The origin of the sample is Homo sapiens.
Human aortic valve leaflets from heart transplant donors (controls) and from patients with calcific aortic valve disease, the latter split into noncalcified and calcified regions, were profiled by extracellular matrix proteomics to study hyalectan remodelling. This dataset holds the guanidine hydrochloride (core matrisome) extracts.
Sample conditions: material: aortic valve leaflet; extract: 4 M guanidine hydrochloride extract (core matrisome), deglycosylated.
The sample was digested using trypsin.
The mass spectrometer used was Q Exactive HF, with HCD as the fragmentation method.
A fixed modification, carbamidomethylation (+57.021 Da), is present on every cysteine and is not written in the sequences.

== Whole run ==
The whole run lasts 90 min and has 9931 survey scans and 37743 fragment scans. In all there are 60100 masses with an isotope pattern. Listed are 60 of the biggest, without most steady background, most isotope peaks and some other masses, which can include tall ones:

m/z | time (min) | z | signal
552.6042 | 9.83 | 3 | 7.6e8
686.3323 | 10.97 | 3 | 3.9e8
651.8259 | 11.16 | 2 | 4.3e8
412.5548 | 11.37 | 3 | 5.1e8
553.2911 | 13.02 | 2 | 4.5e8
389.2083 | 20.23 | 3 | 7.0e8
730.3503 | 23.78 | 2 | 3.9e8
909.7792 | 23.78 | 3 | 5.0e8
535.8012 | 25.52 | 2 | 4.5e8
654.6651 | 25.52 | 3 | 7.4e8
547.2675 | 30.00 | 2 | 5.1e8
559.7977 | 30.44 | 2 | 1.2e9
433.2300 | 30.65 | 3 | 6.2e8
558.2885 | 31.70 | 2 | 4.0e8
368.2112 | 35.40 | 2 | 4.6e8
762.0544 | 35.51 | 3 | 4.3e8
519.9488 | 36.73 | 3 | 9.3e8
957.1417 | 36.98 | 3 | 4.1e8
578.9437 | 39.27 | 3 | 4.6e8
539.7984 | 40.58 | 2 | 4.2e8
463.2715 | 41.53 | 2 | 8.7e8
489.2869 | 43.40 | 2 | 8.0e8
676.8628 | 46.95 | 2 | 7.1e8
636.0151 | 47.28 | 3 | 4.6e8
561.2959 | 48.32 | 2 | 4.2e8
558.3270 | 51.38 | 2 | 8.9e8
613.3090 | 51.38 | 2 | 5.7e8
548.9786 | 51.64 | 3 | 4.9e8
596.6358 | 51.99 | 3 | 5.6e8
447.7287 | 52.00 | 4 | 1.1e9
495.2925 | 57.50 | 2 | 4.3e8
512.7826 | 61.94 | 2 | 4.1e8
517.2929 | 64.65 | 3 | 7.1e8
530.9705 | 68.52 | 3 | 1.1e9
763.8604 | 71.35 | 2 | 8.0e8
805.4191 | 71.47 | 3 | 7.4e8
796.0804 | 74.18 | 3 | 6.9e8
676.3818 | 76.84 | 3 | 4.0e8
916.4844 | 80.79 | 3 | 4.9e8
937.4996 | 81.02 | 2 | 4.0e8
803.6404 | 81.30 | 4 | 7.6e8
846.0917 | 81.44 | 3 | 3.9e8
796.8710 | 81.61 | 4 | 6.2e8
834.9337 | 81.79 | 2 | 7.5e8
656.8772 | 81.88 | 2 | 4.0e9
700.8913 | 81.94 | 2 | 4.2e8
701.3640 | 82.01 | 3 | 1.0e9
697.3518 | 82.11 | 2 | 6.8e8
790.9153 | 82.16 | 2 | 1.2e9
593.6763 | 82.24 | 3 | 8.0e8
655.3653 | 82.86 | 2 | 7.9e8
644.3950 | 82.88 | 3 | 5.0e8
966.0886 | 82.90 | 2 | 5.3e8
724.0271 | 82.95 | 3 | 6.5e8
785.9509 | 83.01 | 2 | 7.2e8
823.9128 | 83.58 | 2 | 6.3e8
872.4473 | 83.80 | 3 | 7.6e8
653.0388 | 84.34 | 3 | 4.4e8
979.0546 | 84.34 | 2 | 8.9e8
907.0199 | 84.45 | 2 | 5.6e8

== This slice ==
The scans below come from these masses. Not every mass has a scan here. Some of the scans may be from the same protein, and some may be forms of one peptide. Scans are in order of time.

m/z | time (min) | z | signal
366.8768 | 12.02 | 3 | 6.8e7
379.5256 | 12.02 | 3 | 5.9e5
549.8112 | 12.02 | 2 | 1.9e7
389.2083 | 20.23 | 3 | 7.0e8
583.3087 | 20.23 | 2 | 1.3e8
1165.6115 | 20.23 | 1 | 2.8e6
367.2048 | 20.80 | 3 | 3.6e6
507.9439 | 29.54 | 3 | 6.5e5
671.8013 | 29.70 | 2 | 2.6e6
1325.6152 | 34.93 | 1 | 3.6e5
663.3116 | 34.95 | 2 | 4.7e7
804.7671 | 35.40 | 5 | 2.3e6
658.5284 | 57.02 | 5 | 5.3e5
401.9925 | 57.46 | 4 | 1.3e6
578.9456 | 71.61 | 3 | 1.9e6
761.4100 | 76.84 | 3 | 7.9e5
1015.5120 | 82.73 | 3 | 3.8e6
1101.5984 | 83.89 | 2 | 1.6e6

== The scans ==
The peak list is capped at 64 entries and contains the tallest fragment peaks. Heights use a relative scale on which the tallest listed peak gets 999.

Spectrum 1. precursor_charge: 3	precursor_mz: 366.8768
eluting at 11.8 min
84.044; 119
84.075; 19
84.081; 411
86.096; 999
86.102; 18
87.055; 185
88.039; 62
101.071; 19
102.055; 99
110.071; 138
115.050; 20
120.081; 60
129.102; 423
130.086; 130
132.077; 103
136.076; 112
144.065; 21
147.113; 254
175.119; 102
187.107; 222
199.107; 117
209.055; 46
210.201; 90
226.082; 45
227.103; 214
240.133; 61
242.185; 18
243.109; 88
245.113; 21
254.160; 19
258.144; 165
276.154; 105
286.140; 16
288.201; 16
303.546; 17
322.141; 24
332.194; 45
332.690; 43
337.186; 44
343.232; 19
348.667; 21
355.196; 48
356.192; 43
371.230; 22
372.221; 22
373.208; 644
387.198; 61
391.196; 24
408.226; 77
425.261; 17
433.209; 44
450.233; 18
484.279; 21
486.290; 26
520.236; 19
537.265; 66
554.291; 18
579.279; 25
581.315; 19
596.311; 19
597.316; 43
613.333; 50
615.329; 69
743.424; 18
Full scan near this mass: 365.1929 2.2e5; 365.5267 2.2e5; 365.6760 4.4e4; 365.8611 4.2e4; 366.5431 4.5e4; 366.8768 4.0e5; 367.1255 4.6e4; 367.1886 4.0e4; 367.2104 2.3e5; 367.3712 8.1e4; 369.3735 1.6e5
Explained peaks: y(1) at 147.11, y(2) at 276.15, y(3) at 373.21, y(3)^2 at 187.11, y(4) at 486.29, y(5) at 615.33, y(6) at 743.42, y(6)^2 at 372.22, b(2) at 243.11, b(3) at 356.19, b(5) at 613.33, y(1)-H2O at 129.10, y(1)-NH3 at 130.09, y(2)-H2O at 258.14, y(3)-H2O at 355.20, y(5)-H2O at 597.32, b(2)-NH3 at 226.08, b(5)-NH3 at 596.31, a(1) at 87.06, internal PE-CO at 199.11, internal PE at 227.10, internal LK at 242.19, internal LKE at 371.23, Imm-E-H2O at 84.04, Imm-K-NH3 at 84.08, Imm-L/I at 86.10, Imm-Q at 101.07, Imm-E at 102.06
Leading candidate: NQLKELPEK
ID confidence: high
Other possibilities: none close
Protein: Decorin (DCN, P07585)

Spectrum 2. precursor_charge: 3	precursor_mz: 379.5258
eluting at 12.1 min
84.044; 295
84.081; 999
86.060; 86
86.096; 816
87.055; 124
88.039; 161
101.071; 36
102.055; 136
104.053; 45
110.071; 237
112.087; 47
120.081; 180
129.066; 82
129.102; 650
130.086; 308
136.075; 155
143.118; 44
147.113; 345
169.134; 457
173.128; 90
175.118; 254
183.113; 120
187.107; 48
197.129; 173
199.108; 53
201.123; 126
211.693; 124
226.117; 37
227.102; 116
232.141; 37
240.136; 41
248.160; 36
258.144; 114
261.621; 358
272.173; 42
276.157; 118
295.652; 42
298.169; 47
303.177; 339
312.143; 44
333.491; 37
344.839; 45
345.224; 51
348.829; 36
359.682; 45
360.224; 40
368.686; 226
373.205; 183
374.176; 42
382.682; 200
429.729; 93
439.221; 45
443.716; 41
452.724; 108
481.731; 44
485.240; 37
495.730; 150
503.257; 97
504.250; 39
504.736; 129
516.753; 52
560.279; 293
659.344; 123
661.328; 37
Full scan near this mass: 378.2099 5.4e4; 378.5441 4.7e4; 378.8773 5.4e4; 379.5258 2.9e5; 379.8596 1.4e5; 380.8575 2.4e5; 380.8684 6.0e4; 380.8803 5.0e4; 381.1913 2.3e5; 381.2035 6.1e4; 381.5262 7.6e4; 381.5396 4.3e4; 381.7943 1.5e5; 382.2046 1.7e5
Explained peaks: none made
Leading candidate: unidentified

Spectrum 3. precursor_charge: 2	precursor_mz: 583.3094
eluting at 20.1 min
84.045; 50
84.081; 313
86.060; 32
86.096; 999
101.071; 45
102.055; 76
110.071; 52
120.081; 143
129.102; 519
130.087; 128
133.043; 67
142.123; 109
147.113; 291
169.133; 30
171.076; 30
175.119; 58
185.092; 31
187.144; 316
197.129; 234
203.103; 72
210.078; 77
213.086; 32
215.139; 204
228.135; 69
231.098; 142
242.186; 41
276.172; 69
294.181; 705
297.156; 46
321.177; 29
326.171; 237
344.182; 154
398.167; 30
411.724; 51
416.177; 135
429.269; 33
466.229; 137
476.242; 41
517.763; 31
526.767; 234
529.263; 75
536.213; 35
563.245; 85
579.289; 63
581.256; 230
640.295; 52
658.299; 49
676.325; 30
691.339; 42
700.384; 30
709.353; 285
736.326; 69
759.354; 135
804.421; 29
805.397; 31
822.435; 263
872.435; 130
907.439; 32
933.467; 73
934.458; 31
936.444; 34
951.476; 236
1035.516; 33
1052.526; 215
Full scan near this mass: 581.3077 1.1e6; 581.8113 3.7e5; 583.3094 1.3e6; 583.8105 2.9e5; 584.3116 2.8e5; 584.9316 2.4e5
Explained peaks: y(1) at 147.11, y(2) at 294.18, y(4) at 466.23, y(5) at 581.26, y(6) at 709.35, y(7) at 822.44, y(7)^2 at 411.72, y(8) at 951.48, y(8)^2 at 476.24, y(9) at 1052.53, y(9)^2 at 526.77, b(2) at 215.14, b(3) at 344.18, b(6) at 700.38, b(8) at 872.44, y(1)-H2O at 129.10, y(1)-NH3 at 130.09, y(2)-H2O at 276.17, y(5)-H2O at 563.25, y(6)-H2O at 691.34, y(7)-H2O at 804.42, y(8)-H2O at 933.47, y(8)-NH3 at 934.46, y(9)-H2O^2 at 517.76, b(2)-H2O at 197.13, b(3)-H2O at 326.17, a(2) at 187.14, internal TE-CO at 203.10, internal TE-H2O at 213.09, internal TE at 231.10, internal IK at 242.19, internal KDGD at 416.18, Imm-E-H2O at 84.05, Imm-K-NH3 at 84.08, Imm-L/I at 86.10, Imm-E at 102.06, Imm-F at 120.08
Leading candidate: ITEIKDGDFK
ID confidence: high
Other possibilities: none close
Protein: Decorin (DCN, P07585)

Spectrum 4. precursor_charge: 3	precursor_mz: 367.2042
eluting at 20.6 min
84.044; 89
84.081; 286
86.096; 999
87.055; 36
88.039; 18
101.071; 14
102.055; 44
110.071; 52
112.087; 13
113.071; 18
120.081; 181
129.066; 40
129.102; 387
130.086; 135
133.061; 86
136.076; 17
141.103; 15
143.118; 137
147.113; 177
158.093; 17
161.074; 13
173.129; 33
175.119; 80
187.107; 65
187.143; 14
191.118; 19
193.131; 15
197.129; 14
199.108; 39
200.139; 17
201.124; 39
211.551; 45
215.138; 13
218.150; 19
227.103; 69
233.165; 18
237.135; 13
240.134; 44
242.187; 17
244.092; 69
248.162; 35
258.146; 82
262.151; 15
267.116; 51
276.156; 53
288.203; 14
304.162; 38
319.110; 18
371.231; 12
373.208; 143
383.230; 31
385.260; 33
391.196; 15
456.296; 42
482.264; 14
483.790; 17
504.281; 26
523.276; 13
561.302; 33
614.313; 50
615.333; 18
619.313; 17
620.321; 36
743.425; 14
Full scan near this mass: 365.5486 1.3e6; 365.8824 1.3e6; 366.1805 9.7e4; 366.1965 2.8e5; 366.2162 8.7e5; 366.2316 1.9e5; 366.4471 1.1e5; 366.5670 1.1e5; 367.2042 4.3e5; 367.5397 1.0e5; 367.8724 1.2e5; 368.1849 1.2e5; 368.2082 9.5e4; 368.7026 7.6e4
Against scan 1, this peptide measures about 0.98 Da heavier. Recurring here: that scan's y(1), y(2), y(3), y(3)^2, y(5) and y(6). Shifted by that mass: that scan's b(2) to 244.09, b(5) to 614.31.
Explained peaks: y(1) at 147.11, y(2) at 276.16, y(3) at 373.21, y(3)^2 at 187.11, y(5) at 615.33, y(6) at 743.43, b(2) at 244.09, b(5) at 614.31, y(1)-H2O at 129.10, y(1)-NH3 at 130.09, y(2)-H2O at 258.15, a(1) at 88.04, internal PE-CO at 199.11, internal PE at 227.10, internal LK at 242.19, internal LKE at 371.23, Imm-E-H2O at 84.04, Imm-K-NH3 at 84.08, Imm-L/I at 86.10, Imm-Q at 101.07, Imm-E at 102.06
Leading candidate: N[+0.9840]QLKELPEK
ID confidence: medium
Other possibilities: NQ[+0.9840]LKELPEK - very low
Protein: Decorin (DCN, P07585)

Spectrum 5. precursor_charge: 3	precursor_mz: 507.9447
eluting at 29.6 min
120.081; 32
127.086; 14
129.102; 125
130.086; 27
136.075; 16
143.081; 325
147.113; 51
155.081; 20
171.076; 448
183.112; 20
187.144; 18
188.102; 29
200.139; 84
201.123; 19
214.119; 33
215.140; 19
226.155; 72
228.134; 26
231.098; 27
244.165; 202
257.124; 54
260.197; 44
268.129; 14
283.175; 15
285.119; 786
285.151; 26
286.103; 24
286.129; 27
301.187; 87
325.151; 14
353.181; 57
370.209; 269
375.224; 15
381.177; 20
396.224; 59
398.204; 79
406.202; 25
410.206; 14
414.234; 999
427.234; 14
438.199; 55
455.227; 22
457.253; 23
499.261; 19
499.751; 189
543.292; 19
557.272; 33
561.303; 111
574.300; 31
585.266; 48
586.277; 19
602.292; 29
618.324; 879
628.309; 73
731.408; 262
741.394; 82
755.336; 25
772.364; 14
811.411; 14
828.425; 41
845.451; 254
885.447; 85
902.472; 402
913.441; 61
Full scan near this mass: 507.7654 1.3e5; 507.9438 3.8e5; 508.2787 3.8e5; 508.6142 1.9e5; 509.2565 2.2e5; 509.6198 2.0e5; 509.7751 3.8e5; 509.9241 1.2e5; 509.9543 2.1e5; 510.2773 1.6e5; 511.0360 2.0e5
Explained peaks: none made
Leading candidate: no confident match

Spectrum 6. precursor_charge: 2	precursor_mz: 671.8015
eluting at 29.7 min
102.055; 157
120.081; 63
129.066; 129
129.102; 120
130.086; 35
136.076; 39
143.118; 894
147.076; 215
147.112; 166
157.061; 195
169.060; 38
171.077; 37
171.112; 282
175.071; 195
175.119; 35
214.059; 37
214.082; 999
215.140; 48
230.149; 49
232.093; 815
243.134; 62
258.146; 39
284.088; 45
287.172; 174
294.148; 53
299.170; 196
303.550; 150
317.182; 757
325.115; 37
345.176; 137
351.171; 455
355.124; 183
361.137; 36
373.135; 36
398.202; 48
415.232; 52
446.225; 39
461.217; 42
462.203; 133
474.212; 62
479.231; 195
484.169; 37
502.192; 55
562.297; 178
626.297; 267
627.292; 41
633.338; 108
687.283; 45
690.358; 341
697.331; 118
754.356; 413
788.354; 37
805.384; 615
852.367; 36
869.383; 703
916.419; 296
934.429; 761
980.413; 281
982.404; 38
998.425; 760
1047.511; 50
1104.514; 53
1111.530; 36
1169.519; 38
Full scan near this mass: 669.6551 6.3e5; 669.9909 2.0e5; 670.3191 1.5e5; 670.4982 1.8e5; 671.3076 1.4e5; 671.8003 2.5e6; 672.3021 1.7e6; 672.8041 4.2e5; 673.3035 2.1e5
Explained peaks: y(1) at 147.11, y(2) at 294.15, y(3) at 351.17, y(4) at 479.23, y(5) at 626.30, y(6) at 697.33, y(7) at 754.36, y(8) at 869.38, y(9) at 998.43, b(2) at 175.07, b(3) at 232.09, b(4) at 345.18, y(1)-H2O at 129.10, y(1)-NH3 at 130.09, y(2)-CH4SO at 230.15, y(3)-CH4SO at 287.17, y(4)-CH4SO at 415.23, y(4)-H2O at 461.22, y(4)-NH3 at 462.20, y(5)-CH4SO at 562.30, y(6)-CH4SO at 633.34, y(7)-CH4SO at 690.36, y(8)-CH4SO at 805.38, y(9)-CH4SO at 934.43, y(9)-H2O at 980.41, y(10)-CH4SO at 1047.51, b(2)-H2O at 157.06, b(3)-H2O at 214.08, a(2) at 147.08, a(4) at 317.18, internal GA at 129.07, internal GI-CO at 143.12, internal GI at 171.11, internal IE-CO at 215.14, internal IE at 243.13, internal SGI at 258.15, internal EN[+0.9840]GA at 373.14, Imm-E at 102.06, Imm-F at 120.08
Leading candidate: SSGIEN[+0.9840]GAFQGM[+15.9949]K
ID confidence: high
Other possibilities: none close
Protein: Decorin (DCN, P07585)

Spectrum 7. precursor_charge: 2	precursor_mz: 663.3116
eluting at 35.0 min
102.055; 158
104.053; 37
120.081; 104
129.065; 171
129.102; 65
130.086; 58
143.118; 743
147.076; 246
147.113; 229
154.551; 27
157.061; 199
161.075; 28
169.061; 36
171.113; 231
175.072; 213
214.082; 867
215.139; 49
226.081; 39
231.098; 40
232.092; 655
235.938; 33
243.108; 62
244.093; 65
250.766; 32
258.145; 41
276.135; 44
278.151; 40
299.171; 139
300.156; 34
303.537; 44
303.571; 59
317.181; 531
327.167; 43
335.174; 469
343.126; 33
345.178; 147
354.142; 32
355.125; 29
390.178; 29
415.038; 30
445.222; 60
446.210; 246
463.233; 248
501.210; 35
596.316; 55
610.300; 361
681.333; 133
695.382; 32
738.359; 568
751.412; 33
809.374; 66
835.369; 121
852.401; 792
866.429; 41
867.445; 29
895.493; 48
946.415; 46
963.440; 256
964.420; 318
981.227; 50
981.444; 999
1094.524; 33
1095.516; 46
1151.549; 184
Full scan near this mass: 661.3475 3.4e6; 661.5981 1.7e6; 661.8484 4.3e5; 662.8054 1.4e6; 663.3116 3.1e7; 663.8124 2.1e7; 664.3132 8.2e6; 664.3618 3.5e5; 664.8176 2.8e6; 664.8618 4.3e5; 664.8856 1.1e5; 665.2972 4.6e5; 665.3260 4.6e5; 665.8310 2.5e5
Compared with scan 6, this peptide measures about 16.98 Da lighter. Recurring here: that scan's b(2), b(3), b(4) and y(1). Shifted by that mass: that scan's y(8) to 852.40, y(9) to 981.44.
Explained peaks: y(1) at 147.11, y(2) at 278.15, y(3) at 335.17, y(4) at 463.23, y(5) at 610.30, y(6) at 681.33, y(7) at 738.36, y(8) at 852.40, y(9) at 981.44, y(10) at 1094.52, y(11) at 1151.55, b(2) at 175.07, b(3) at 232.09, b(4) at 345.18, y(1)-H2O at 129.10, y(1)-NH3 at 130.09, y(4)-H2O at 445.22, y(4)-NH3 at 446.21, y(8)-NH3 at 835.37, y(9)-H2O at 963.44, y(9)-NH3 at 964.42, b(2)-H2O at 157.06, b(3)-H2O at 214.08, b(4)-H2O at 327.17, a(2) at 147.08, a(4) at 317.18, internal GA at 129.07, internal GI-CO at 143.12, internal GI at 171.11, internal EN-H2O at 226.08, internal NGA at 243.11, internal EN at 244.09, internal SGI at 258.15, internal FQ at 276.14, internal GIE at 300.16, internal NGAF at 390.18, Imm-E at 102.06, Imm-M at 104.05, Imm-F at 120.08
Leading candidate: SSGIENGAFQGMK
ID confidence: high
Other possibilities: none close
Protein: Decorin (DCN, P07585)

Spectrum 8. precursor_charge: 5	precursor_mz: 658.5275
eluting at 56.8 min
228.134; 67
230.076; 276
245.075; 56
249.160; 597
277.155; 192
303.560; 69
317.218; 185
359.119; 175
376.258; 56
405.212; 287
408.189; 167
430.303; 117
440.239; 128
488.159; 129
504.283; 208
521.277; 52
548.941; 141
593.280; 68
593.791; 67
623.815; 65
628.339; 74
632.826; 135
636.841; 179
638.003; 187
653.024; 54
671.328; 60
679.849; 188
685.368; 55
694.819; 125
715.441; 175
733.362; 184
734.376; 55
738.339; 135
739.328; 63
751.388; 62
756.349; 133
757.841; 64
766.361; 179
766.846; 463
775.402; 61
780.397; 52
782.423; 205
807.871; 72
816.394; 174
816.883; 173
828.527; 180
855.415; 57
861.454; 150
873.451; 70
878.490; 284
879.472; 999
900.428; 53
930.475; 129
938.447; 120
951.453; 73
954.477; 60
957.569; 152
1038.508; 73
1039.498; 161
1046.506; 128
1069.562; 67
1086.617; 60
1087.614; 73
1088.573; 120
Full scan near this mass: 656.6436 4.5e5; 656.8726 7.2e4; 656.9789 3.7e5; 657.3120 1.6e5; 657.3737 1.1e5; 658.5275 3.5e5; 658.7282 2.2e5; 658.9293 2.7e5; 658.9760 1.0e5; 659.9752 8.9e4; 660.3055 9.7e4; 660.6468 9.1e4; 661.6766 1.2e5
Explained peaks: y(3) at 376.26, y(5) at 628.34, y(6) at 685.37, y(7) at 782.42, y(8) at 879.47, y(8)^2 at 440.24, y(9) at 1039.50, y(10)^2 at 593.79, y(12)^2 at 694.82, y(13)^2 at 738.34, y(14)^2 at 766.85, y(15)^2 at 816.39, b(2) at 277.16, b(3) at 405.21, b(4) at 504.28, b(11)^2 at 679.85, y(8)-H2O at 861.45, y(14)-H2O^2 at 757.84, y(15)-NH3^2 at 807.87, y(17)-H2O^2 at 900.43, b(11)-NH3^2 at 671.33, a(2) at 249.16, internal QV at 228.13
Leading candidate: YIQVVYLHNNNISVVGSSDFCPPGHN[+0.9840]TKK
ID confidence: fairly high
Other possibilities: none close
Protein: Decorin (DCN, P07585)

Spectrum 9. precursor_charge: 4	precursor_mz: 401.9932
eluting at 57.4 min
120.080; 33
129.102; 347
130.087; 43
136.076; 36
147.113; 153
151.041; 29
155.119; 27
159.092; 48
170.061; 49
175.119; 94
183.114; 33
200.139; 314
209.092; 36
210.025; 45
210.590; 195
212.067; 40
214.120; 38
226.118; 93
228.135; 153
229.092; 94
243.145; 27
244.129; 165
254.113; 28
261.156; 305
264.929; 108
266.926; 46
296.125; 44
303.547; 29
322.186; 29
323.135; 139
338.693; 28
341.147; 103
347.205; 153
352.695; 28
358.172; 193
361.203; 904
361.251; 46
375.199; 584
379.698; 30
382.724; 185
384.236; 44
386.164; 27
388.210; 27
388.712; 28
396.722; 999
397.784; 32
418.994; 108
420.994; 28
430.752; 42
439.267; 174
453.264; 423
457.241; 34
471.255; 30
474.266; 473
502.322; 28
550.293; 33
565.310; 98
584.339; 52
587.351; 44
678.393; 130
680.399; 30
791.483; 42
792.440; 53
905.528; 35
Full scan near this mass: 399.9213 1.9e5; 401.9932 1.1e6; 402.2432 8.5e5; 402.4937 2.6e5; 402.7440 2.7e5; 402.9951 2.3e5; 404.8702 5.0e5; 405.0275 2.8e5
Explained peaks: y(1) at 147.11, y(2) at 261.16, y(3) at 375.20, y(4) at 474.27, y(5) at 587.35, b(2) at 228.14, b(4) at 471.26, b(5) at 584.34, b(6)^2 at 361.20, b(7) at 792.44, b(7)^2 at 396.72, b(8) at 905.53, b(8)^2 at 453.26, y(1)-H2O at 129.10, y(1)-NH3 at 130.09, y(2)-H2O at 243.15, y(2)-NH3 at 244.13, y(3)-NH3 at 358.17, y(4)-NH3 at 457.24, b(7)-NH3^2 at 388.21, a(2) at 200.14, internal VN at 214.12, internal NN at 229.09, internal LHA at 322.19
Leading candidate: NLKN[+0.9840]LHALILVNNK
ID confidence: medium
Other possibilities: N[+0.9840]LKNLHALILVNNK - very low
Protein: Decorin (DCN, P07585)

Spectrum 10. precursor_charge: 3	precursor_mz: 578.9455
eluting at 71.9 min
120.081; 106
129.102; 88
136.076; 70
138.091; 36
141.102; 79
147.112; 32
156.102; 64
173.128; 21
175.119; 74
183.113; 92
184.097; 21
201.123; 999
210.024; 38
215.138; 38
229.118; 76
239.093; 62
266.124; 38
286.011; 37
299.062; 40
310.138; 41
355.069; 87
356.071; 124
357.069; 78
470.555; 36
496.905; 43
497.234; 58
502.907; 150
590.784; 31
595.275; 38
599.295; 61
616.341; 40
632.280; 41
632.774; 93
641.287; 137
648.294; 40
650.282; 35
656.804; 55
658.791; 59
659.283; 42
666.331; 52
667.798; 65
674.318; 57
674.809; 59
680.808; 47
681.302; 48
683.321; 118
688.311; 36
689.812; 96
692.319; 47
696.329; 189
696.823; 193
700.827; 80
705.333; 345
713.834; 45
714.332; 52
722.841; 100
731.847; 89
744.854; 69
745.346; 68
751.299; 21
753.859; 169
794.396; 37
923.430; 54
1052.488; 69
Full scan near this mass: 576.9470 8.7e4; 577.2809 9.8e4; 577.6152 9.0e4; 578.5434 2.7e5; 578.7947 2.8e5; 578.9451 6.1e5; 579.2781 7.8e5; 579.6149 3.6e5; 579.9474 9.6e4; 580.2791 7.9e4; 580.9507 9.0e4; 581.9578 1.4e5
Explained peaks: y(1) at 147.11, y(5) at 616.34, y(10)^2 at 599.30, y(11)^2 at 656.80, y(12)^2 at 705.33, y(12)^3 at 470.56, y(13)^2 at 753.86, y(13)^3 at 502.91, b(2) at 229.12, y(1)-H2O at 129.10, y(6)-H2O at 751.30, y(10)-NH3^2 at 590.78, y(11)-NH3^2 at 648.29, y(12)-H2O^2 at 696.33, y(12)-NH3^2 at 696.82, y(13)-H2O^2 at 744.85, y(13)-NH3^2 at 745.35, a(2) at 201.12, internal TL at 215.14, internal PPD at 310.14
Leading candidate: DLPPDTTLLDLQNNK with a calcium ion in place of two protons (+37.947 Da); the site is not settled
ID confidence: low
Other possibilities: none close
Protein: Decorin (DCN, P07585), if the peptide is right

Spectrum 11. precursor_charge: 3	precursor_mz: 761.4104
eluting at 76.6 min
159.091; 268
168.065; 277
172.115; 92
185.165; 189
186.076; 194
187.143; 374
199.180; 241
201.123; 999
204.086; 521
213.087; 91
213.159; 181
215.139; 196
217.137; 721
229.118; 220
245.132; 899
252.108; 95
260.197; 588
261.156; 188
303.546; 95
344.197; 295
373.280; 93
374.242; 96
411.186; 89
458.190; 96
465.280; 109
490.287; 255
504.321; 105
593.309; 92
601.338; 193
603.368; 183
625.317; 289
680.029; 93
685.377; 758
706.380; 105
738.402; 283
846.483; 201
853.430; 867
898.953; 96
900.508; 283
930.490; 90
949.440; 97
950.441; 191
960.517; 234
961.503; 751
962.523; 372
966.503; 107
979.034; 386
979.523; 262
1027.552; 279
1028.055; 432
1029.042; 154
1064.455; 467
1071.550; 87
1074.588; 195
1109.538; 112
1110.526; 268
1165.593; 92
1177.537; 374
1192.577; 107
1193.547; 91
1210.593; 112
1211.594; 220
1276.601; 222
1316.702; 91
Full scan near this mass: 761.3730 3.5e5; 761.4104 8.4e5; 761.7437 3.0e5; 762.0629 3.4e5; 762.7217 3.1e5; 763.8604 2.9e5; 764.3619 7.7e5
Explained peaks: y(2) at 260.20, y(4) at 490.29, y(5) at 603.37, y(7) at 846.48, y(10)^2 at 601.34, y(11) at 1316.70, y(16)^2 at 930.49, y(17)^2 at 979.03, y(18)^2 at 1027.55, b(2) at 229.12, b(8) at 853.43, b(9) at 966.50, y(9)-NH3 at 1071.55, y(12)-H2O^2 at 706.38, a(2) at 201.12, internal PPDT at 411.19, internal PPDTTL at 625.32, y(18)^2 M+1 at 1028.06
Leading candidate: DLPPDTTLLDLQNN[+0.9840]KITEIK
ID confidence: fairly high
Other possibilities: DLPPDTTLLDLQN[+0.9840]NKITEIK - very low
Protein: Decorin (DCN, P07585)

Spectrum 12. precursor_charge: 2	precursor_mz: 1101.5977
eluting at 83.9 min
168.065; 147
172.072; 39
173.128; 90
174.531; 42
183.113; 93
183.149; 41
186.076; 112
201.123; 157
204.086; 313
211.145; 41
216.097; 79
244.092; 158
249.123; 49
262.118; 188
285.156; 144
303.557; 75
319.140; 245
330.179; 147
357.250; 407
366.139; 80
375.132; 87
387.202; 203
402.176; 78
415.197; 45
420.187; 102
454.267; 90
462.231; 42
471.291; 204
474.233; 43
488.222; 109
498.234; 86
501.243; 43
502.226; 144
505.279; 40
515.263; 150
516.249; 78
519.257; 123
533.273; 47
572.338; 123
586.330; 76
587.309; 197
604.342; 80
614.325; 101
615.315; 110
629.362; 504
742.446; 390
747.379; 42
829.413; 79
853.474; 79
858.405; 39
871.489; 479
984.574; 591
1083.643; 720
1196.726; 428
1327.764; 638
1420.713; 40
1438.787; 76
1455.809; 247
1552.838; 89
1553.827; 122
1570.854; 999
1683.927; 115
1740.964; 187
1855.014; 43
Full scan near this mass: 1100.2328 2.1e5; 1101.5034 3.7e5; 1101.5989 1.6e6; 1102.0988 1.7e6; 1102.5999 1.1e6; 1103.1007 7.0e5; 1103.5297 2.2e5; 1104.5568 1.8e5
Explained peaks: y(3) at 357.25, y(4) at 471.29, y(5) at 572.34, y(6) at 629.36, y(7) at 742.45, y(8) at 871.49, y(9) at 984.57, y(10) at 1083.64, y(11) at 1196.73, y(12) at 1327.76, y(14) at 1570.85, y(15) at 1683.93, y(16) at 1740.96, y(17) at 1855.01, b(2) at 201.12, b(4) at 462.23, b(5) at 519.26, y(4)-NH3 at 454.27, y(8)-H2O at 853.47, y(13)-NH3 at 1438.79, y(14)-H2O at 1552.84, y(14)-NH3 at 1553.83, b(2)-H2O at 183.11, b(3)-H2O at 330.18, b(5)-H2O at 501.24, b(5)-NH3 at 502.23, b(6)-H2O at 614.33, b(6)-NH3 at 615.32, b(8)-NH3 at 858.41, a(2) at 173.13, internal NG at 172.07, internal PL-CO at 183.15, internal PL at 211.15, internal TN at 216.10, internal N[+0.9840]Q at 244.09, internal TF at 249.12, internal FN at 262.12, internal NGL at 285.16, internal FNG at 319.14, internal N[+0.9840]QM at 375.13, internal TFNG at 420.19
Leading candidate: VTFNGLN[+0.9840]QMIVIELGTNPLK
ID confidence: high
Other possibilities: none close
Protein: Decorin (DCN, P07585)

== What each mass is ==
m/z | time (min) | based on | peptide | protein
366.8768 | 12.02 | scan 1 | NQLKELPEK | DCN
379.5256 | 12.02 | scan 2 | unknown | -
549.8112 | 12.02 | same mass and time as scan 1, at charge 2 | NQLKELPEK | DCN
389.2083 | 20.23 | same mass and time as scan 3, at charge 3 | ITEIKDGDFK | DCN
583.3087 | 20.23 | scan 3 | ITEIKDGDFK | DCN
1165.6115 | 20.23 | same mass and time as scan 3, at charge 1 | ITEIKDGDFK | DCN
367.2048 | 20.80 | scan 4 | N[+0.9840]QLKELPEK (site uncertain) | DCN
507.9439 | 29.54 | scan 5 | unknown | -
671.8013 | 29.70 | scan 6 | SSGIEN[+0.9840]GAFQGM[+15.9949]K | DCN
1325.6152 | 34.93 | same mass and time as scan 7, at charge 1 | SSGIENGAFQGMK | DCN
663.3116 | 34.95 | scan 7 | SSGIENGAFQGMK | DCN
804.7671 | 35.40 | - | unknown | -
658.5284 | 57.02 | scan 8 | YIQVVYLHNNNISVVGSSDFCPPGHN[+0.9840]TKK | DCN
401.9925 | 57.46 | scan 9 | NLKN[+0.9840]LHALILVNNK (site uncertain) | DCN
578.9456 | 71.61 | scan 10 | DLPPDTTLLDLQNNK with a calcium ion in place of two protons (+37.947 Da) (unlocalised) (only a guess) | DCN, if the peptide is right
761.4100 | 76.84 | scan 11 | DLPPDTTLLDLQNN[+0.9840]KITEIK (site uncertain) | DCN
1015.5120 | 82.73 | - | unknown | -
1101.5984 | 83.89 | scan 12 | VTFNGLN[+0.9840]QMIVIELGTNPLK | DCN

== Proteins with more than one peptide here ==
- Scans 1, 3, 4, 6, 7, 8, 9, 11 and 12: 7 peptides of Decorin (DCN, P07585). These scans cover residues 78-116, 139-147, 168-200 and 293-321 of its 359 residues. Scan 10 may belong here too.